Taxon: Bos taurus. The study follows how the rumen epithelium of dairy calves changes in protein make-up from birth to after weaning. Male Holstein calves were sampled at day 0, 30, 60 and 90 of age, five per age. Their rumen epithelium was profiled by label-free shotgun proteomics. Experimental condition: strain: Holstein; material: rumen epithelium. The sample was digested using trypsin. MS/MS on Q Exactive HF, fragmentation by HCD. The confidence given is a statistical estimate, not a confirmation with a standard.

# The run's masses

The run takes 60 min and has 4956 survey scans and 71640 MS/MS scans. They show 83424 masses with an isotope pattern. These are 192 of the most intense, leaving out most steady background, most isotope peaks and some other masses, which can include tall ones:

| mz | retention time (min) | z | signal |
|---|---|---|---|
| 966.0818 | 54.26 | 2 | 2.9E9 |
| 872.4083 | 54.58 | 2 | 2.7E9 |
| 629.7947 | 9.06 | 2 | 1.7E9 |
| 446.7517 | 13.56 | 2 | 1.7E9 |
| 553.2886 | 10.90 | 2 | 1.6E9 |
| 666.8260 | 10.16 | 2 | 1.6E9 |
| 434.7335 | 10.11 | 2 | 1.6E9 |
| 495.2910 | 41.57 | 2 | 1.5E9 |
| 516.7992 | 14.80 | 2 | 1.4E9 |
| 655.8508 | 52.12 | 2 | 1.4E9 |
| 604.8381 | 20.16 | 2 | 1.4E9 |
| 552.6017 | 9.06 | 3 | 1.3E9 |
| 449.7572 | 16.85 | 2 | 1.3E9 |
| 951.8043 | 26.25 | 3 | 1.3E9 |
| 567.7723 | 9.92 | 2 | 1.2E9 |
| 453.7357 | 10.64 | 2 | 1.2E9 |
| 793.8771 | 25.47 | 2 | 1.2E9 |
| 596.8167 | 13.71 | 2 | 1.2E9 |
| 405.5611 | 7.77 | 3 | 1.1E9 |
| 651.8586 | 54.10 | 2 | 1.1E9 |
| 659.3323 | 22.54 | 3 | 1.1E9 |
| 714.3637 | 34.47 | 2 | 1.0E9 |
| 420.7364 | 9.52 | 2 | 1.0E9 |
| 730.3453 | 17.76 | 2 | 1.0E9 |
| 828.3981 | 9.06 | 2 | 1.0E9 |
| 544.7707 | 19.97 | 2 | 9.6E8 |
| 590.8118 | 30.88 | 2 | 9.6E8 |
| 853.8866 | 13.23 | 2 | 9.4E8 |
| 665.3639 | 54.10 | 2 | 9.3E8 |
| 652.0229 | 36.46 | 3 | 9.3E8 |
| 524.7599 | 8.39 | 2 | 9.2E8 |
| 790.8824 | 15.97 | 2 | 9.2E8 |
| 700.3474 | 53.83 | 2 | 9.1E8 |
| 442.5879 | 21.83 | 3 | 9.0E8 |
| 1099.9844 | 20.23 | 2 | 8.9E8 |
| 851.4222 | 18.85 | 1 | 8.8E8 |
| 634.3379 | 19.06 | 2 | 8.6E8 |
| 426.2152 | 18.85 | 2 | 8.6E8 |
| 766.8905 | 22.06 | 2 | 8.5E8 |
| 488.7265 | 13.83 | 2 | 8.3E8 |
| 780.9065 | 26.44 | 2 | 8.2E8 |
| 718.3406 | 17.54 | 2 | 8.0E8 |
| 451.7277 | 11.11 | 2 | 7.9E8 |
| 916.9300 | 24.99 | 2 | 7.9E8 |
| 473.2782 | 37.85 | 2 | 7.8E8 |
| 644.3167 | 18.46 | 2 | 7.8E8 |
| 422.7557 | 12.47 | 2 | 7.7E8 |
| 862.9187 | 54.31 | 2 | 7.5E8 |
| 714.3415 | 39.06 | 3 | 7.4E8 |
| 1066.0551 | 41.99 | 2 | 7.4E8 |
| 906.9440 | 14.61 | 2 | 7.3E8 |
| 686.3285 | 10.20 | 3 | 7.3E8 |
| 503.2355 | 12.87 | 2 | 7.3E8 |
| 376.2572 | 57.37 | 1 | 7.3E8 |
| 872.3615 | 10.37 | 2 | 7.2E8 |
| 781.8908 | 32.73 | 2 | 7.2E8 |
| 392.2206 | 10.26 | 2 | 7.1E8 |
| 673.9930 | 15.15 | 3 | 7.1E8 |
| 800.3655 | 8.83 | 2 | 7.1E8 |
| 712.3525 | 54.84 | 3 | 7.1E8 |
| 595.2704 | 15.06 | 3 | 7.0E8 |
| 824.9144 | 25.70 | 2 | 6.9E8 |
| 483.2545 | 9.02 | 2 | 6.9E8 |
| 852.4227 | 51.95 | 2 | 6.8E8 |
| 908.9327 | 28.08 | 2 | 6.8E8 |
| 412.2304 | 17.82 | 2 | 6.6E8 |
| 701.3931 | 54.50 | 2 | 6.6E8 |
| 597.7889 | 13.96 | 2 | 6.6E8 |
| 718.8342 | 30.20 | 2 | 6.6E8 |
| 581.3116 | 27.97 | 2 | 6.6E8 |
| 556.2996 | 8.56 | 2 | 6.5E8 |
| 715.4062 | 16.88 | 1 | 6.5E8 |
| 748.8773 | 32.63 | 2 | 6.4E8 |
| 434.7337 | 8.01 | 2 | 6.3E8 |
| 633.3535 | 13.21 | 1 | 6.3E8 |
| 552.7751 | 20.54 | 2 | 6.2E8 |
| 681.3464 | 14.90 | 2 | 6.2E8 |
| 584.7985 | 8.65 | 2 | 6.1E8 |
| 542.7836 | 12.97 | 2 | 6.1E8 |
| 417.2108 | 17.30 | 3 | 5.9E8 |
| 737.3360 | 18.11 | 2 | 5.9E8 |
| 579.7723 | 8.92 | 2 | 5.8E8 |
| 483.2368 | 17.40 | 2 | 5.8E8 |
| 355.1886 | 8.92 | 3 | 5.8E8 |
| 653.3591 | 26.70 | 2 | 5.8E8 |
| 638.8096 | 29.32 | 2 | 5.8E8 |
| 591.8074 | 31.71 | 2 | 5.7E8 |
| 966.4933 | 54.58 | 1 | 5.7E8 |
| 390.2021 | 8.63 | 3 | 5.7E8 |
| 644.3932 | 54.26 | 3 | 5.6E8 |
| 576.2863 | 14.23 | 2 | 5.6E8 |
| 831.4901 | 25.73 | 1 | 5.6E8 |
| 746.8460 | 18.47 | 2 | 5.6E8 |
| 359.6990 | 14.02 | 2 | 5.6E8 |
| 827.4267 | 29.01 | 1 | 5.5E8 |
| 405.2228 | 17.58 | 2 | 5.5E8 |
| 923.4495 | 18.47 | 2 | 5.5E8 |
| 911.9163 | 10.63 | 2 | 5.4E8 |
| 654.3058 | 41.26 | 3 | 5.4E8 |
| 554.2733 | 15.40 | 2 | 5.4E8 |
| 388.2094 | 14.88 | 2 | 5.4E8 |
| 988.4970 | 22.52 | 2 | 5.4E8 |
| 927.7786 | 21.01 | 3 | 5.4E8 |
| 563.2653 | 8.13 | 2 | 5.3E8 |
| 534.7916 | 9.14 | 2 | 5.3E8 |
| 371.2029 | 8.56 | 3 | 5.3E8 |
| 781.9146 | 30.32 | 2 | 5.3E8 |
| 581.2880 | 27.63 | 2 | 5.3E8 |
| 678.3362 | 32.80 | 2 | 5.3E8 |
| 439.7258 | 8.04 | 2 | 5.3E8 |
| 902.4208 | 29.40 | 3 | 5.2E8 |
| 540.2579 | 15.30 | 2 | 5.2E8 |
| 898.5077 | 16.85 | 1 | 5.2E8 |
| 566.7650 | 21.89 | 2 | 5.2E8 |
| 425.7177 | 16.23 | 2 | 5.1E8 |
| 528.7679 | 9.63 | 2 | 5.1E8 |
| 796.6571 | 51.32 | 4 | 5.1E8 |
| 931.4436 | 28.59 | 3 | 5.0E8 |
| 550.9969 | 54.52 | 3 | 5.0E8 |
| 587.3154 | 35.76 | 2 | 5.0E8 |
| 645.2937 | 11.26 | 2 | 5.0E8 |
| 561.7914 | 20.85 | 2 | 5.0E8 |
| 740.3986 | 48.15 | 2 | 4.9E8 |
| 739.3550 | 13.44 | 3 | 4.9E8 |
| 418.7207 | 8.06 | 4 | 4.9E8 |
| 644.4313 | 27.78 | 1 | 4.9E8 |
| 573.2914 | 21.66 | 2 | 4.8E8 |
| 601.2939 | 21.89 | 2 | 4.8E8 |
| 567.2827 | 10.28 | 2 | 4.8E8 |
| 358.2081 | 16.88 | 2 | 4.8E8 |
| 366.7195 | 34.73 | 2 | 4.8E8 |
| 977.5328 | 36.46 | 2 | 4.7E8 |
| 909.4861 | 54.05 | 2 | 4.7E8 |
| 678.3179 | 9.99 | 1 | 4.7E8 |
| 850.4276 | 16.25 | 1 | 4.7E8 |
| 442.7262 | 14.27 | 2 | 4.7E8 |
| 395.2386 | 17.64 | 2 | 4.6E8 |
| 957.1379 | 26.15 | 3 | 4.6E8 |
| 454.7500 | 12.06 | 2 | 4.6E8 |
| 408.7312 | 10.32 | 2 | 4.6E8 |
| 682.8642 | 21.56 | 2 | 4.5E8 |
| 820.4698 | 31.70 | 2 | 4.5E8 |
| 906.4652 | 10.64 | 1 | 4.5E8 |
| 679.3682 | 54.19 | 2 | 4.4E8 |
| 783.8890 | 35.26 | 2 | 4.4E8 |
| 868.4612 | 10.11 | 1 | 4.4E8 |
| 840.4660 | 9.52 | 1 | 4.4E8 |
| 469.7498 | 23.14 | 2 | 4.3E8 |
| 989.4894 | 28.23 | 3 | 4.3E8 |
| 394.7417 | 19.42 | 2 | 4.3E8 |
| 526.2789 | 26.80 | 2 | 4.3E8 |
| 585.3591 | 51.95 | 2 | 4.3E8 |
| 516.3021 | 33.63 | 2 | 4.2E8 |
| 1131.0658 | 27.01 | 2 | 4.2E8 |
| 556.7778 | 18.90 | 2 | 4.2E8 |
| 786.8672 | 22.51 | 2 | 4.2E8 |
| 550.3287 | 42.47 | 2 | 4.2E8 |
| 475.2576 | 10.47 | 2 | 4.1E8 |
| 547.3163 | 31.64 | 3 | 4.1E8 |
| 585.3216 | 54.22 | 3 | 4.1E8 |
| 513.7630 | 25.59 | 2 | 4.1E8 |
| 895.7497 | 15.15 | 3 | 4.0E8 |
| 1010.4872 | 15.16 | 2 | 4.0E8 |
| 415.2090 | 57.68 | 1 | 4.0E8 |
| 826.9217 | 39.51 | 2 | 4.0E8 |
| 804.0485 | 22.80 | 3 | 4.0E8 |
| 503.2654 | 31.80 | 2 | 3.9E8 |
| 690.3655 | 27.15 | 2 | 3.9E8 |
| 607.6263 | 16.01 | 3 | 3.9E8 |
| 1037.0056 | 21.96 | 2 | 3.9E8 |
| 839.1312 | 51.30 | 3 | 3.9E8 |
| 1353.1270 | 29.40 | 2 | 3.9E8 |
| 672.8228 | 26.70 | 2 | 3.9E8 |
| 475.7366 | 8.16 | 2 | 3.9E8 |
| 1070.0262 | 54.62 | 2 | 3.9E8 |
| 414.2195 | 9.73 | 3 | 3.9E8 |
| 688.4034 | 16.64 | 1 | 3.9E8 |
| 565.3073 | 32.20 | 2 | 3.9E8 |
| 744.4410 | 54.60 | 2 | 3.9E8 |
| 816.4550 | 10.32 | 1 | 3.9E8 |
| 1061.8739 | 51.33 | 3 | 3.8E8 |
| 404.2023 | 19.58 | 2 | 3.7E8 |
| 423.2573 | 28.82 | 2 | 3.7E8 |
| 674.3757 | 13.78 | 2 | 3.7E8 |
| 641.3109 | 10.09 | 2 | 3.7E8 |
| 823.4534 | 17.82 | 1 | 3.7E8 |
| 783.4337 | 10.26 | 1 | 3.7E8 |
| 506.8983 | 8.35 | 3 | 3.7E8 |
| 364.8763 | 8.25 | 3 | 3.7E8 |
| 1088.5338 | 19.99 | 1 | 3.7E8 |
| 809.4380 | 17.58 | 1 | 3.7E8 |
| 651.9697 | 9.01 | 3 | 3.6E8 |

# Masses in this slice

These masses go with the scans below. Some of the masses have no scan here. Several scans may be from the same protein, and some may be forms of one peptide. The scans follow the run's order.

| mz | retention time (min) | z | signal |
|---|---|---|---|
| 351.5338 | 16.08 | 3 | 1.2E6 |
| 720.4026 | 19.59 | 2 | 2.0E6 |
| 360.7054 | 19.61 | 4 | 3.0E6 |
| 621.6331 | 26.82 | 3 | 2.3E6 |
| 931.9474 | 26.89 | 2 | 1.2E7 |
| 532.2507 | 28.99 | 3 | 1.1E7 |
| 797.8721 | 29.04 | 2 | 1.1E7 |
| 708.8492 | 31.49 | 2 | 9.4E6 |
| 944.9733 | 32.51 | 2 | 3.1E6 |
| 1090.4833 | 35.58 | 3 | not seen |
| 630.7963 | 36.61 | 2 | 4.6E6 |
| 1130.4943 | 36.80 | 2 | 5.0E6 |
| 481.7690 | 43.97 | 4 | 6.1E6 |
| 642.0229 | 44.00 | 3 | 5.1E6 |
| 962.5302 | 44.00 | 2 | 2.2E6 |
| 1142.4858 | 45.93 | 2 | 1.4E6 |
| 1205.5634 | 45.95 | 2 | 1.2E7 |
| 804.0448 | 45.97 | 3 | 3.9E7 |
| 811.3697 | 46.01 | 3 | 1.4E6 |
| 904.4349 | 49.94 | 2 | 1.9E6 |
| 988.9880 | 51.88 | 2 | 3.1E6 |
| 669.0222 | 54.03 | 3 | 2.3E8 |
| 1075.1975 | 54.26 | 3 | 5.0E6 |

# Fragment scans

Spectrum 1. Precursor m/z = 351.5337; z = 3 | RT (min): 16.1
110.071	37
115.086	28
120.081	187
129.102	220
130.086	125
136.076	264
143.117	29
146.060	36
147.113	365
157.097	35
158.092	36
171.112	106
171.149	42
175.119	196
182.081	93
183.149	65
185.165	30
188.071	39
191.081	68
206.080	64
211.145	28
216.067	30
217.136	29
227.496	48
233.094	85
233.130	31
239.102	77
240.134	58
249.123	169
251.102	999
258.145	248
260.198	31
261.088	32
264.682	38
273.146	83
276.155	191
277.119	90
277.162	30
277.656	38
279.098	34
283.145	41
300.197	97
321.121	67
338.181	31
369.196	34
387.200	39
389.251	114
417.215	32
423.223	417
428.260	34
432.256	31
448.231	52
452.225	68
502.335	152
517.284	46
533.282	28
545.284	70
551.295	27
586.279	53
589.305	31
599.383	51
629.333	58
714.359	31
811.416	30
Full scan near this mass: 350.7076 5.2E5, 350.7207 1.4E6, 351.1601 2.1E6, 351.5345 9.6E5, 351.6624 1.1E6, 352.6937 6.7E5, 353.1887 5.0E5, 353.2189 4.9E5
Candidate: LKPYVNYR
Estimated confidence: 0.90
Protein: MRPL41 protein (MRPL41, A5PJ71)
Identified fragments:
- 175.119: y1+
- 338.181: y2+
- 452.225: y3+
- 551.295: y4+
- 276.155: y4++
- 714.359: y5+
- 811.416: y6+
- 158.092: y1-NH3+
- 533.282: y4-H2O+
- 136.076: immonium Y

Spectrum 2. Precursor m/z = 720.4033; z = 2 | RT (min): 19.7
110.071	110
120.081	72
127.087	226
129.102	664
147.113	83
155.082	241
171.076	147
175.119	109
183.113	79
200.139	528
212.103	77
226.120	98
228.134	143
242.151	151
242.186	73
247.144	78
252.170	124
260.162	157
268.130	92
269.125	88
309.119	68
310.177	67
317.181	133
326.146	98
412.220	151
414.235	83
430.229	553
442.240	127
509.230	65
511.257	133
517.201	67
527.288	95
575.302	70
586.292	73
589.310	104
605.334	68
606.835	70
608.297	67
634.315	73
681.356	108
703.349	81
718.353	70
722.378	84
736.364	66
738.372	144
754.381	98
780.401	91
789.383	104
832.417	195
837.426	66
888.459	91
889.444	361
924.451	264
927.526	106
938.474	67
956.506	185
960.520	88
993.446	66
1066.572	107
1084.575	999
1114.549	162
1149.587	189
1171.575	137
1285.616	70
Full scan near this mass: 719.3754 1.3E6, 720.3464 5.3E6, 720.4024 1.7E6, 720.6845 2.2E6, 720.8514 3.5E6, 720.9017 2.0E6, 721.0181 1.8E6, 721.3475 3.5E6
Candidate: NLKPVVAEFHGTK
Estimated confidence: 0.99
Protein: Serotransferrin (TF, Q29443)
Identified fragments:
- 147.113: y1+
- 442.240: y4+
- 589.310: y5+
- 718.353: y6+
- 789.383: y7+
- 888.459: y8+
- 1084.575: y10+
- 606.835: y11++
- 228.134: b2+
- 129.102: y1-H2O+
- 1066.572: y10-H2O+
- 200.139: a2+
- 110.071: immonium H
- 120.081: immonium F

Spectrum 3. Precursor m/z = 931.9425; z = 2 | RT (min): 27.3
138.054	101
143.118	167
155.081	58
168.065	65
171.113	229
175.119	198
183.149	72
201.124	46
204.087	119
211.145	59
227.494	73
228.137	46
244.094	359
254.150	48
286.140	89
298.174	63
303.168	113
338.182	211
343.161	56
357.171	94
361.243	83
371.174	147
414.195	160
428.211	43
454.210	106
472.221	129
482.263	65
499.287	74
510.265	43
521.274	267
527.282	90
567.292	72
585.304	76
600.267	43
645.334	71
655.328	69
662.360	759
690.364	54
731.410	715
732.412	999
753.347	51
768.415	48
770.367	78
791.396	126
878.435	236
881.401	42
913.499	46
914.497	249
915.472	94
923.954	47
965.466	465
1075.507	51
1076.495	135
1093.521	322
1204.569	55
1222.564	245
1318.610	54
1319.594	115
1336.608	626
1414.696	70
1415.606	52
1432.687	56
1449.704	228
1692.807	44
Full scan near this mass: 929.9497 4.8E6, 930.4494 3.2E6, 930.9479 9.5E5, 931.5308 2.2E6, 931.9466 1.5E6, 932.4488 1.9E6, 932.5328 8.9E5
Candidate: AVDQLNEQSSEPNIYR
Estimated confidence: 0.99
Protein: Cathelicidin-1 (CATHL1, P22226)
Identified fragments:
- 175.119: y1+
- 338.182: y2+
- 662.360: y5+
- 791.396: y6+
- 878.435: y7+
- 965.466: y8+
- 1093.521: y9+
- 1222.564: y10+
- 1336.608: y11+
- 1449.704: y12+
- 171.113: b2+
- 286.140: b3+
- 414.195: b4+
- 527.282: b5+
- 770.367: b7+
- 645.334: y5-NH3+
- 1075.507: y9-H2O+
- 1076.495: y9-NH3+
- 1204.569: y10-H2O+
- 1318.610: y11-H2O+
- 1319.594: y11-NH3+
- 1432.687: y12-NH3+
- 753.347: b7-NH3+
- 881.401: b8-NH3+
- 143.118: a2+
- 499.287: a5+
- 244.094: int. DQ
- 343.161: int. VDQ

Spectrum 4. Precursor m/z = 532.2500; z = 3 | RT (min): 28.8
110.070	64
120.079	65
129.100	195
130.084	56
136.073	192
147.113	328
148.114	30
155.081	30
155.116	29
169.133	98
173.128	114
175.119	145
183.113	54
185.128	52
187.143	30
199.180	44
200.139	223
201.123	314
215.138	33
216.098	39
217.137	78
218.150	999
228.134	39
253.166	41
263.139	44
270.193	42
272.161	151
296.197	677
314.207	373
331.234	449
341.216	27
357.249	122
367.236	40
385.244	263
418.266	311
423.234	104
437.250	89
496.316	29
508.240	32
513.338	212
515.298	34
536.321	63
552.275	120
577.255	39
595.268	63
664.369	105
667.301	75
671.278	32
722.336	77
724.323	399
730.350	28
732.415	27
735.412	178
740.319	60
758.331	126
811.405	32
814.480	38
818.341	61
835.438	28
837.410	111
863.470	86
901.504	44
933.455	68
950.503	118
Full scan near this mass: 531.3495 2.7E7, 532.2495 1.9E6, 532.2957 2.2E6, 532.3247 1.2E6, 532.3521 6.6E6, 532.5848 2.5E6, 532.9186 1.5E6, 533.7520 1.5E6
Candidate: KTYDSYLGDDYVR
Estimated confidence: 0.99
Protein: Serotransferrin (TF, Q29443)
Identified fragments:
- 175.119: y1+
- 437.250: y3+
- 552.275: y4+
- 667.301: y5+
- 724.323: y6+
- 837.410: y7+
- 508.240: b4+
- 595.268: b5+
- 758.331: b6+
- 577.255: b5-H2O+
- 740.319: b6-H2O+
- 136.073: immonium Y

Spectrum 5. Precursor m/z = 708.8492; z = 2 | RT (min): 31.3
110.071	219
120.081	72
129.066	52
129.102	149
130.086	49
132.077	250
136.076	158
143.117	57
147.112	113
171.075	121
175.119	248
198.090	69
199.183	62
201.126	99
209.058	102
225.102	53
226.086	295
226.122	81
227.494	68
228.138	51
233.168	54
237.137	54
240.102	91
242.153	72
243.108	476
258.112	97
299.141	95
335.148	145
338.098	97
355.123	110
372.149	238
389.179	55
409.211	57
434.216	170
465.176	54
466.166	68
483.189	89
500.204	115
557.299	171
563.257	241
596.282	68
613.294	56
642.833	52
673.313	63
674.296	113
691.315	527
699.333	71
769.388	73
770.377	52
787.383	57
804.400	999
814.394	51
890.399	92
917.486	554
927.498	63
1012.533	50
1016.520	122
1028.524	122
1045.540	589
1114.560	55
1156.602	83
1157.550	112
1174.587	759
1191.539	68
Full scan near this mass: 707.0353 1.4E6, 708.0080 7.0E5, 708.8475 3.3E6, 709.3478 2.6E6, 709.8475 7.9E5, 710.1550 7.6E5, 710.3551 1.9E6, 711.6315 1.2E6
Candidate: NQEQILQEVC[Carbamidomethyl]R
Estimated confidence: 0.99
Protein: Methyltransferase like 7A (METTL7A, Q3MHK8)
Identified fragments:
- 175.119: y1+
- 335.148: y2+
- 434.216: y3+
- 563.257: y4+
- 691.315: y5+
- 804.400: y6+
- 917.486: y7+
- 1045.540: y8+
- 1174.587: y9+
- 243.108: b2+
- 372.149: b3+
- 500.204: b4+
- 613.294: b5+
- 673.313: y5-H2O+
- 674.296: y5-NH3+
- 787.383: y6-NH3+
- 1028.524: y8-NH3+
- 1157.550: y9-NH3+
- 226.086: b2-NH3+
- 355.123: b3-NH3+

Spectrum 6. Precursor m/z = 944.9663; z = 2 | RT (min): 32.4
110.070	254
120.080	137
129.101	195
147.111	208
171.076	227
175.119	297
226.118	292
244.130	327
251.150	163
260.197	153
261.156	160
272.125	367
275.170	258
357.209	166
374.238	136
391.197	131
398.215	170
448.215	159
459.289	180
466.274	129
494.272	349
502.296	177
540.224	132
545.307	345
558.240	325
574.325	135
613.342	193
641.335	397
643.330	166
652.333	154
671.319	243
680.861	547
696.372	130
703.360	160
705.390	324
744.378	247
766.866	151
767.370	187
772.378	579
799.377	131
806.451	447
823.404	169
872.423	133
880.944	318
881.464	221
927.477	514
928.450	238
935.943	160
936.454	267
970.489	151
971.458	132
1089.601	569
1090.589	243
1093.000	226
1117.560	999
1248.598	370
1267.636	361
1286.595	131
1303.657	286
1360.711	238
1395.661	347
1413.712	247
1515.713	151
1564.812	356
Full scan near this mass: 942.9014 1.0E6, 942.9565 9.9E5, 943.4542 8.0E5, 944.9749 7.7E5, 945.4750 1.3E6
Candidate: KDIHFMPC[Carbamidomethyl]SGLTGANLK
Estimated confidence: 0.75
Also possible: KDIHFMPC[Carbamidomethyl]SGLTGANIK [0.15]
Mass alone cannot separate the I and L versions.
Protein: GSPT1 protein (GSPT1, A7YWL9)
Identified fragments, taking the likeliest candidate:
- 147.111: y1+
- 260.197: y2+
- 374.238: y3+
- 502.296: y5+
- 1117.560: y11+
- 1248.598: y12+
- 1395.661: y13+
- 766.866: y14++
- 823.404: y15++
- 244.130: b2+
- 357.209: b3+
- 494.272: b4+
- 641.335: b5+
- 772.378: b6+
- 1286.595: b11+
- 1515.713: b14+
- 129.101: y1-H2O+
- 872.423: y16-NH3++
- 226.118: b2-H2O+
- 466.274: a4+
- 613.342: a5+
- 744.378: a6+
- 936.454: precursor-NH3++
- 398.215: int. IHF
- 110.070: immonium H
- 120.080: immonium F
- 767.370: y14++ isotope

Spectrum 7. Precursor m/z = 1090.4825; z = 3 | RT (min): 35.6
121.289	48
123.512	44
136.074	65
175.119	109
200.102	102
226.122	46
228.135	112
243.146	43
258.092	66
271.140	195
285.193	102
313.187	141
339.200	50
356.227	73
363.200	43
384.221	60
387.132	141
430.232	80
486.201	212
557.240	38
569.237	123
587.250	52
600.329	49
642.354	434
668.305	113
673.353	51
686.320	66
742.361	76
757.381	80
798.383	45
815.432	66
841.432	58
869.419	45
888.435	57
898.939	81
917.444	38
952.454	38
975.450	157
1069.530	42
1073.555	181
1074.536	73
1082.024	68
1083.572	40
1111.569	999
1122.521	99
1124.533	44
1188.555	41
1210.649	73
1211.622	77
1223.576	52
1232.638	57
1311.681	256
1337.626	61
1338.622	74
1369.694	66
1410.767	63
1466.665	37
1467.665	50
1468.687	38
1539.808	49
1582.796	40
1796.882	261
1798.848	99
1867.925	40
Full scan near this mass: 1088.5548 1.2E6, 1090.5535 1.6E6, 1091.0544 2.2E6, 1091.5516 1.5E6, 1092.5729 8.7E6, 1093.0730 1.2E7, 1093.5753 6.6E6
Candidate: AGVYPEKDQAENEDGAQENTFSMDPQLER with an M+1 precursor
Estimated confidence: 0.80
Also possible: AGVYPEKDQAEN[Deamidated]EDGAQENTFSMDPQLER [0.05]; another sequence or form [0.15]
Protein: Dynamin-2 (DNM2, A6H7I5)
Identified fragments, taking the likeliest candidate:
- 175.119: y1+
- 642.354: y5+
- 757.381: y6+
- 888.435: y7+
- 975.450: y8+
- 1122.521: y9+
- 1223.576: y10+
- 1337.626: y11+
- 1466.665: y12+
- 228.135: b3+
- 1188.555: b11+
- 136.074: immonium Y
- 1338.622: y11+ isotope
- 1467.665: y12+ isotope

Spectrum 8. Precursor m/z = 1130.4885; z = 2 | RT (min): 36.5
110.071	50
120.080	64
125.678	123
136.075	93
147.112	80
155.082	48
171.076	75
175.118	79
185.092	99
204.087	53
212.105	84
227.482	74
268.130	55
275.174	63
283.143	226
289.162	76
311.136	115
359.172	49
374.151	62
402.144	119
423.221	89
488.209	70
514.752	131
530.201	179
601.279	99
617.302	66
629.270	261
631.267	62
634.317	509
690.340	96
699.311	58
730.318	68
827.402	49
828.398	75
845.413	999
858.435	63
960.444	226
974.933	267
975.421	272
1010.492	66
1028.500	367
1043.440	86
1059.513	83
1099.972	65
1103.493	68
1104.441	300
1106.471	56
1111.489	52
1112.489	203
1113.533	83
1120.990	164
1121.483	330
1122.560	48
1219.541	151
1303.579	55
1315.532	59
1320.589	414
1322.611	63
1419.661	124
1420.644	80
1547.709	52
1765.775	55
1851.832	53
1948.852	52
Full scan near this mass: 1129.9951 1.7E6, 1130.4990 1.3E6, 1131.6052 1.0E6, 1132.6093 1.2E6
Candidate: FYPSGC[Carbamidomethyl]QVTC[Carbamidomethyl]VDPNPNFEK with an M+1 precursor
Estimated confidence: 0.85
Also possible: another sequence or form [0.15]
Protein: Methyltransferase like 7A (METTL7A, Q3MHK8)
Identified fragments:
- 147.112: y1+
- 423.221: y3+
- 634.317: y5+
- 845.413: y7+
- 960.444: y8+
- 1059.513: y9+
- 1219.541: y10+
- 1320.589: y11+
- 1419.661: y12+
- 1547.709: y13+
- 1851.832: y16+
- 1948.852: y17+
- 974.933: y17++
- 311.136: b2+
- 617.302: y5-NH3+
- 827.402: y7-H2O+
- 828.398: y7-NH3+
- 601.279: y10-H2O++
- 1303.579: y11-NH3+
- 283.143: a2+
- 1120.990: precursor-H2O++
- 1121.483: precursor-NH3++
- 185.092: int. PS
- 212.105: int. PN
- 359.172: int. PNF
- 402.144: int. PSGC[Carbamidomethyl]
- 530.201: int. PSGC[Carbamidomethyl]Q
- 629.270: int. PSGC[Carbamidomethyl]QV
- 699.311: int. PNPNFE
- 120.080: immonium F
- 136.075: immonium Y

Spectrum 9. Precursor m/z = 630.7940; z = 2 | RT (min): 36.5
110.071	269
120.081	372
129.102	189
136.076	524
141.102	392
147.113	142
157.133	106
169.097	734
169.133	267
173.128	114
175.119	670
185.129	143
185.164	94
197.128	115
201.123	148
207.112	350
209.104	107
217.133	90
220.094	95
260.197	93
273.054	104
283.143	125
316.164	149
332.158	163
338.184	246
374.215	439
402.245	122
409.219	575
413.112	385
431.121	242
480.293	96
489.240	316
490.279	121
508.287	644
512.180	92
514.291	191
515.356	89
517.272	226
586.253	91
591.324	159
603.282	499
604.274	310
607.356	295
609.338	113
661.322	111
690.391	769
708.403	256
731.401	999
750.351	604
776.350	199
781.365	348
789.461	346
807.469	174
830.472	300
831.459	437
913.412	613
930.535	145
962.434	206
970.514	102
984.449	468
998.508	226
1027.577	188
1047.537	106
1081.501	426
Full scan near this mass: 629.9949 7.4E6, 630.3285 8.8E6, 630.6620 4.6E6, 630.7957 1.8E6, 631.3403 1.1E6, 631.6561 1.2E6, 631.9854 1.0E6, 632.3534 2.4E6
Candidate: C[Pyro-carbamidomethyl]EGTVTLDQVR
Estimated confidence: 0.75
Also possible: another sequence or form [0.25]
Protein: Cathelicidin-1 (CATHL1, P22226), if the peptide is right
Identified fragments:
- 175.119: y1+
- 402.245: y3+
- 517.272: y4+
- 731.401: y6+
- 830.472: y7+
- 273.054: b2+
- 431.121: b4+
- 413.112: b4-H2O+
- 512.180: b5-H2O+

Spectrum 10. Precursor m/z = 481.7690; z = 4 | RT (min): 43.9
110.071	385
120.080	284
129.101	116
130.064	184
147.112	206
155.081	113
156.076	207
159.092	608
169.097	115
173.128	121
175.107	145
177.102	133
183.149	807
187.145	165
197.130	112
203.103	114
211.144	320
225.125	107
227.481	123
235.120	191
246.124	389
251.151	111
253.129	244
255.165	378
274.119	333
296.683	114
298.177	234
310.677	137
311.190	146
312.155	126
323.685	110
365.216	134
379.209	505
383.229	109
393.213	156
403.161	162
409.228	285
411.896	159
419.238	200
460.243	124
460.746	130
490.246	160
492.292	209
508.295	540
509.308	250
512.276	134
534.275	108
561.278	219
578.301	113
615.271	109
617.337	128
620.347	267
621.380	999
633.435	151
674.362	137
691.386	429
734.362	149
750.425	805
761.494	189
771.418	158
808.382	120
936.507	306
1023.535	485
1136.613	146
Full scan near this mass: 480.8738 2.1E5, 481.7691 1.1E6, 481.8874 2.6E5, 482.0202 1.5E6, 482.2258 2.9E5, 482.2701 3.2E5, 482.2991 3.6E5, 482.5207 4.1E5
Candidate: LQHLQAPLSWELVRPH
Estimated confidence: 0.99
Protein: Methyltransferase like 7A (METTL7A, Q3MHK8)
Identified fragments:
- 156.076: y1+
- 253.129: y2+
- 409.228: y3+
- 508.295: y4+
- 621.380: y5+
- 311.190: y5++
- 750.425: y6+
- 936.507: y7+
- 1023.535: y8+
- 512.276: y8++
- 1136.613: y9+
- 617.337: y10++
- 411.896: y10+++
- 379.209: b3+
- 492.292: b4+
- 620.347: b5+
- 310.677: b5++
- 691.386: b6+
- 235.120: y2-H2O+
- 460.243: y7-NH3++
- 225.125: b2-NH3+
- 674.362: b6-NH3+
- 771.418: b7-NH3+
- 169.097: int. AP
- 183.149: int. PL-CO
- 211.144: int. PL
- 246.124: int. SW-CO
- 251.151: int. HL
- 274.119: int. SW
- 298.177: int. PLS
- 403.161: int. SWE
- 110.071: immonium H
- 159.092: immonium W
- 460.746: y7-NH3++ isotope

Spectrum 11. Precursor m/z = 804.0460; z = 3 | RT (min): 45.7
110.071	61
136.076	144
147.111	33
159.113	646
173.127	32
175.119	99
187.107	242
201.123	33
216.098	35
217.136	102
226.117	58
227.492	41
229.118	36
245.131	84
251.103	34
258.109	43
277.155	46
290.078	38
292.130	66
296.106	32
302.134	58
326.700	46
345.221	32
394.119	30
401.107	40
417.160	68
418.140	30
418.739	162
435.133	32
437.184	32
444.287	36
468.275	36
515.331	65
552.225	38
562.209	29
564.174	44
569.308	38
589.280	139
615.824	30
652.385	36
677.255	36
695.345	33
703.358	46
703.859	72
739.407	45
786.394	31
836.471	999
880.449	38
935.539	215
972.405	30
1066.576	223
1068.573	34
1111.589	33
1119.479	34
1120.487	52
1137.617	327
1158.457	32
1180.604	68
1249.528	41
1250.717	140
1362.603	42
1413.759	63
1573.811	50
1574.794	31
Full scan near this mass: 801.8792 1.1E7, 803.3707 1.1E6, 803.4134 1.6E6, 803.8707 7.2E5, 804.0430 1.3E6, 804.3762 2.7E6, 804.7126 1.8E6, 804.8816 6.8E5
Candidate: SVDDYQEC[Carbamidomethyl]YLAMVPSHAVVAR
Estimated confidence: 0.99
Protein: Serotransferrin (TF, Q29443)
Identified fragments:
- 175.119: y1+
- 345.221: y3+
- 444.287: y4+
- 515.331: y5+
- 652.385: y6+
- 326.700: y6++
- 739.407: y7+
- 836.471: y8+
- 418.739: y8++
- 935.539: y9+
- 468.275: y9++
- 1066.576: y10+
- 1137.617: y11+
- 569.308: y11++
- 1250.717: y12+
- 1413.759: y13+
- 1573.811: y14+
- 187.107: b2+
- 302.134: b3+
- 417.160: b4+
- 562.209: b5-H2O+
- 159.113: a2+
- 258.109: int. QE
- 277.155: int. YL
- 290.078: int. EC[Carbamidomethyl]
- 292.130: int. YQ
- 418.140: int. QEC[Carbamidomethyl]
- 437.184: int. C[Carbamidomethyl]YL
- 110.071: immonium H
- 136.076: immonium Y

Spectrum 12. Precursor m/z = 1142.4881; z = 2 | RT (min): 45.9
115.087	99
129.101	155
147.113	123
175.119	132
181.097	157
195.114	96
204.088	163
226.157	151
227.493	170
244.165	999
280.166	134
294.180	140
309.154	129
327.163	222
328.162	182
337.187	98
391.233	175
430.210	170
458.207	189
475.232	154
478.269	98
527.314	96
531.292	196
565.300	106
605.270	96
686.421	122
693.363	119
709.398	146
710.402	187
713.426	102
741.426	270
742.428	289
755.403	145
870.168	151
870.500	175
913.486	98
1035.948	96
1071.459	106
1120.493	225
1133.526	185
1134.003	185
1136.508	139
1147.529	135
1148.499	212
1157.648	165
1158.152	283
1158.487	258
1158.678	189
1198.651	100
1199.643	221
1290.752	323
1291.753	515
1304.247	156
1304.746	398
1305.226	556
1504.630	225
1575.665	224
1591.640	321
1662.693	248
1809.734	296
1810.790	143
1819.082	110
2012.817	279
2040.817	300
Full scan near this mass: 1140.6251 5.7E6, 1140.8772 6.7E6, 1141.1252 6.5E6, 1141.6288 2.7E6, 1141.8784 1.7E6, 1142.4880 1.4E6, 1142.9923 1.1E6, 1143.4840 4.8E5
Candidate: AAANFFSASC[Carbamidomethyl]VPC[Carbamidomethyl]ADQSSFPK and a sodium ion in place of a proton (+21.982 Da), position not fixed by the fragments
Estimated confidence: 0.90
Protein: Serotransferrin (TF, Q29443)
Identified fragments:
- 147.113: y1+
- 244.165: y2+
- 391.233: y3+
- 478.269: y4+
- 565.300: y5+
- 693.363: y6+
- 1158.487: y10+
- 1504.630: y13+
- 1575.665: y14+
- 1662.693: y15+
- 1809.734: y16+
- 1035.948: y18++
- 1071.459: y19++
- 328.162: b4+
- 475.232: b5+
- 1591.640: b15+
- 2040.817: b19+
- 129.101: y1-H2O+
- 226.157: y2-H2O+
- 458.207: b5-NH3+
- 605.270: b6-NH3+
- 115.087: a2+

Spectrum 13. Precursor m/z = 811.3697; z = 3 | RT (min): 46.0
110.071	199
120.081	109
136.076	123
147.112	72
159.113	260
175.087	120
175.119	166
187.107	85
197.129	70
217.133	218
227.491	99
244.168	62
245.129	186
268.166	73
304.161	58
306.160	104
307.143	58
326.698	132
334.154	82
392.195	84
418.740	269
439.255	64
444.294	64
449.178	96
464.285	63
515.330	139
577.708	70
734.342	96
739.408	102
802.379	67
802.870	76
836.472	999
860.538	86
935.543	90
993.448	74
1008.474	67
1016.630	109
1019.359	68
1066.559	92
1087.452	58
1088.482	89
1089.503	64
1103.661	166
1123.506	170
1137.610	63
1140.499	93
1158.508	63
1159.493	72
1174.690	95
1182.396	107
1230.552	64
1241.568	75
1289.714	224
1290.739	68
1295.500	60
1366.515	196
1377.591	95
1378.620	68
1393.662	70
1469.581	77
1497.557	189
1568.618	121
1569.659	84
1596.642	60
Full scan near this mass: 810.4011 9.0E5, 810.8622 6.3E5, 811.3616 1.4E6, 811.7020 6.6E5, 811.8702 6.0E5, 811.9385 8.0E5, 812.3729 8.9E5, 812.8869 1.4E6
Against scan 11, the neutral mass is about 21.97 Da heavier. Recurring here: scan 11's y4+, y5+, y6++, y7+, y8+, y8++, y9+ and y11+.
Candidate: SVDDYQEC[Carbamidomethyl]YLAMVPSHAVVAR and a sodium ion in place of a proton (+21.982 Da), position not fixed by the fragments
Estimated confidence: 0.90
Protein: Serotransferrin (TF, Q29443)
Identified fragments:
- 175.119: y1+
- 444.294: y4+
- 515.330: y5+
- 326.698: y6++
- 739.408: y7+
- 836.472: y8+
- 418.740: y8++
- 935.543: y9+
- 1137.610: y11+
- 1008.474: y17++
- 1123.506: y19++
- 187.107: b2+
- 1182.396: b9+
- 1295.500: b10+
- 1366.515: b11+
- 1497.557: b12+
- 1596.642: b13+
- 159.113: a2+
- 197.129: int. VP
- 110.071: immonium H
- 136.076: immonium Y

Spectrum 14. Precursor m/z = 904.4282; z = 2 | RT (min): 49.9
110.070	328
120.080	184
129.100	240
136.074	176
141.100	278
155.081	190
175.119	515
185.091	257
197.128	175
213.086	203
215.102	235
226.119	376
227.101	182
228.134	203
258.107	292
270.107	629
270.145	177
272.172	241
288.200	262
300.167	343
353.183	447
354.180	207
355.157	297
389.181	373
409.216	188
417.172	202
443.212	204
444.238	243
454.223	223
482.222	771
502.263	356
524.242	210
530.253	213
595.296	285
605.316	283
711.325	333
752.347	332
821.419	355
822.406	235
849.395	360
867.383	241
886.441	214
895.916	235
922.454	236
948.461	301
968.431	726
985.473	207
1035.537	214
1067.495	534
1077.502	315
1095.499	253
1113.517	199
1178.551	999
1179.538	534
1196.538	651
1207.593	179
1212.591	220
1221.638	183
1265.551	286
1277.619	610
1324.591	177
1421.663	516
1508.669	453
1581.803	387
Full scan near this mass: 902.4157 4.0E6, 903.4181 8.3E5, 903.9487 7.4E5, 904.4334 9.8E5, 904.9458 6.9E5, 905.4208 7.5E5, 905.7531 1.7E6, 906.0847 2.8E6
Candidate: LWSPQEVTDLDDAYR
Estimated confidence: 0.99
Protein: Beta-hexosaminidase (HEXB, H7BWW2)
Identified fragments:
- 175.119: y1+
- 409.216: y3+
- 524.242: y4+
- 752.347: y6+
- 867.383: y7+
- 968.431: y8+
- 1067.495: y9+
- 1196.538: y10+
- 1324.591: y11+
- 1421.663: y12+
- 711.325: y12++
- 1508.669: y13+
- 300.167: b2+
- 1178.551: y10-H2O+
- 1179.538: y10-NH3+
- 595.296: b5-NH3+
- 822.406: b7-H2O+
- 272.172: a2+
- 895.916: precursor-NH3++
- 355.157: int. PQE
- 454.223: int. PQEV
- 136.074: immonium Y

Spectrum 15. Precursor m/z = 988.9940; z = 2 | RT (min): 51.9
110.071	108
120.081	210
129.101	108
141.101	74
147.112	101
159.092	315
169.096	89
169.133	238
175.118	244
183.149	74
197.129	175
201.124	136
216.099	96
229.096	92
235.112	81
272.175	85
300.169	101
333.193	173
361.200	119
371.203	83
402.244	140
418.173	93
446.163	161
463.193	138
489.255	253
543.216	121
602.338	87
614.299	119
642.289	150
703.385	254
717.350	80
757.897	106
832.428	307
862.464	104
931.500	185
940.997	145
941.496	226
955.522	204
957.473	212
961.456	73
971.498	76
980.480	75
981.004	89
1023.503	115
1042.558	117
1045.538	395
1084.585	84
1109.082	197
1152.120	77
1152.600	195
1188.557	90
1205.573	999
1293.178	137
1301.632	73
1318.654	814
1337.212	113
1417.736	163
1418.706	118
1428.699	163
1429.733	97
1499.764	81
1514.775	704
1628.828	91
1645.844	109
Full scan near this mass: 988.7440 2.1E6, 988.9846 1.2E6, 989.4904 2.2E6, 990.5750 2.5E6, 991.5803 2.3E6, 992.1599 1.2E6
Candidate: FSNNPVLC[Carbamidomethyl]NVETIQWR
Estimated confidence: 0.90
Protein: Receptor protein-tyrosine kinase (EGFR, A0A3Q1MHB0)
Identified fragments:
- 175.118: y1+
- 361.200: y2+
- 489.255: y3+
- 602.338: y4+
- 703.385: y5+
- 832.428: y6+
- 931.500: y7+
- 1045.538: y8+
- 1205.573: y9+
- 1318.654: y10+
- 1417.736: y11+
- 1514.775: y12+
- 757.897: y12++
- 1628.828: y13+
- 235.112: b2+
- 463.193: b4+
- 1188.557: y9-NH3+
- 1301.632: y10-NH3+
- 446.163: b4-NH3+
- 543.216: b5-NH3+
- 642.289: b6-NH3+
- 980.480: precursor-NH3++
- 169.133: int. PV-CO
- 197.129: int. PV
- 120.081: immonium F
- 159.092: immonium W

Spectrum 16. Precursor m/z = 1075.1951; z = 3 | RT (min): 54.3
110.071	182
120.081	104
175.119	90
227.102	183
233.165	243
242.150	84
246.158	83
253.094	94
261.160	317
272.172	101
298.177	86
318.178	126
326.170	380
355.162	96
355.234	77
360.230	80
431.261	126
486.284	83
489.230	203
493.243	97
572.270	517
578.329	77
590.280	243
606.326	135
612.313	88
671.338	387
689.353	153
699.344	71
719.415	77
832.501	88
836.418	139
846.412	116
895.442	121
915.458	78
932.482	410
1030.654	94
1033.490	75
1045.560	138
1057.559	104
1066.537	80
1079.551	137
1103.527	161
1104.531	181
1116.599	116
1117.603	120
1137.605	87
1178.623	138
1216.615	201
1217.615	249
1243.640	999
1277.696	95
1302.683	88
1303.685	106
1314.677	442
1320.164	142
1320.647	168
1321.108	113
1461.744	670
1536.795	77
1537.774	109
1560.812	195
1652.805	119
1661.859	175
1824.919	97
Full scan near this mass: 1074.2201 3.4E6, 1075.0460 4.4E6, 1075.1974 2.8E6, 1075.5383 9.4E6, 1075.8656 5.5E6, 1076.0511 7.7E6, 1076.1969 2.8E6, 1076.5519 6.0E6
Candidate: FIVAAGEN[Deamidated]MHQVASGSMDVVVC[Carbamidomethyl]TLVLC[Carbamidomethyl]SVK with an M+1 precursor
Estimated confidence: 0.40
Also possible: FIVAAGENMHQVASGSMDVVVC[Carbamidomethyl]TLVLC[Carbamidomethyl]SVK with an M+2 precursor [0.40]; FIVAAGENMHQ[Deamidated]VASGSMDVVVC[Carbamidomethyl]TLVLC[Carbamidomethyl]SVK with an M+1 precursor [0.10]
The 1 Da shift has two readings: isotope or deamidation.
Protein: Methyltransferase like 7A (METTL7A, Q3MHK8)
Identified fragments, taking the likeliest candidate:
- 493.243: y4+
- 606.326: y5+
- 1079.551: y9+
- 1178.623: y10+
- 1277.696: y11+
- 261.160: b2+
- 360.230: b3+
- 431.261: b4+
- 233.165: a2+
- 110.071: immonium H
- 120.081: immonium F

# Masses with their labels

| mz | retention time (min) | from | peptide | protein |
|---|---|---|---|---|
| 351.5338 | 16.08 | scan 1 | LKPYVNYR | MRPL41 |
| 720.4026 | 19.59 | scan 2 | NLKPVVAEFHGTK | TF |
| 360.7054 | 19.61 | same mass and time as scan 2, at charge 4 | NLKPVVAEFHGTK | TF |
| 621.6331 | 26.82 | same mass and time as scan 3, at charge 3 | AVDQLNEQSSEPNIYR | CATHL1 |
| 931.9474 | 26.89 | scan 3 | AVDQLNEQSSEPNIYR | CATHL1 |
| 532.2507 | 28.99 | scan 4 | KTYDSYLGDDYVR | TF |
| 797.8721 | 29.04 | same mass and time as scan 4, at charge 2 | KTYDSYLGDDYVR | TF |
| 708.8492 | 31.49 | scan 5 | NQEQILQEVC[Carbamidomethyl]R | METTL7A |
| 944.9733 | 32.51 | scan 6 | KDIHFMPC[Carbamidomethyl]SGLTGANLK (I or L uncertain) | GSPT1 |
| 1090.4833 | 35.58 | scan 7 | AGVYPEKDQAENEDGAQENTFSMDPQLER with an M+1 precursor (modification uncertain) | DNM2 |
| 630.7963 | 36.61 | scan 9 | C[Pyro-carbamidomethyl]EGTVTLDQVR (uncertain) | CATHL1, if the peptide is right |
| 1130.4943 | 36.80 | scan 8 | FYPSGC[Carbamidomethyl]QVTC[Carbamidomethyl]VDPNPNFEK with an M+1 precursor | METTL7A |
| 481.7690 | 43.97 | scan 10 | LQHLQAPLSWELVRPH | METTL7A |
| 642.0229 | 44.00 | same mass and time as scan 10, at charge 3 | LQHLQAPLSWELVRPH | METTL7A |
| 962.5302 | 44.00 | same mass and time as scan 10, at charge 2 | LQHLQAPLSWELVRPH | METTL7A |
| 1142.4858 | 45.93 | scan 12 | AAANFFSASC[Carbamidomethyl]VPC[Carbamidomethyl]ADQSSFPK and a sodium ion in place of a proton (+21.982 Da), position not fixed by the fragments | TF |
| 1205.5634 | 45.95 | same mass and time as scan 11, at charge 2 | SVDDYQEC[Carbamidomethyl]YLAMVPSHAVVAR | TF |
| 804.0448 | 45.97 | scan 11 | SVDDYQEC[Carbamidomethyl]YLAMVPSHAVVAR | TF |
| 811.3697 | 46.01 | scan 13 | SVDDYQEC[Carbamidomethyl]YLAMVPSHAVVAR + a sodium ion in place of a proton (+21.982 Da) (site open) | TF |
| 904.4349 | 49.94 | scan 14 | LWSPQEVTDLDDAYR | HEXB |
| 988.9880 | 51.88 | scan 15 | FSNNPVLC[Carbamidomethyl]NVETIQWR | EGFR |
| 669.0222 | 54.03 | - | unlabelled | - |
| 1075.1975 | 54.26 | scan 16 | FIVAAGEN[Deamidated]MHQVASGSMDVVVC[Carbamidomethyl]TLVLC[Carbamidomethyl]SVK with an M+1 precursor (uncertain) | METTL7A |

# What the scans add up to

- Scans 2, 4, 11, 12 and 13: 4 peptides of Serotransferrin (TF, Q29443). These scans cover residues 94-106, 167-187, 257-277 and 670-682 of its 704 residues.
- Scans 5, 8, 10 and 16: 4 peptides of Methyltransferase like 7A (METTL7A, Q3MHK8). These scans cover residues 87-105, 122-162 and 222-237 of its 244 residues.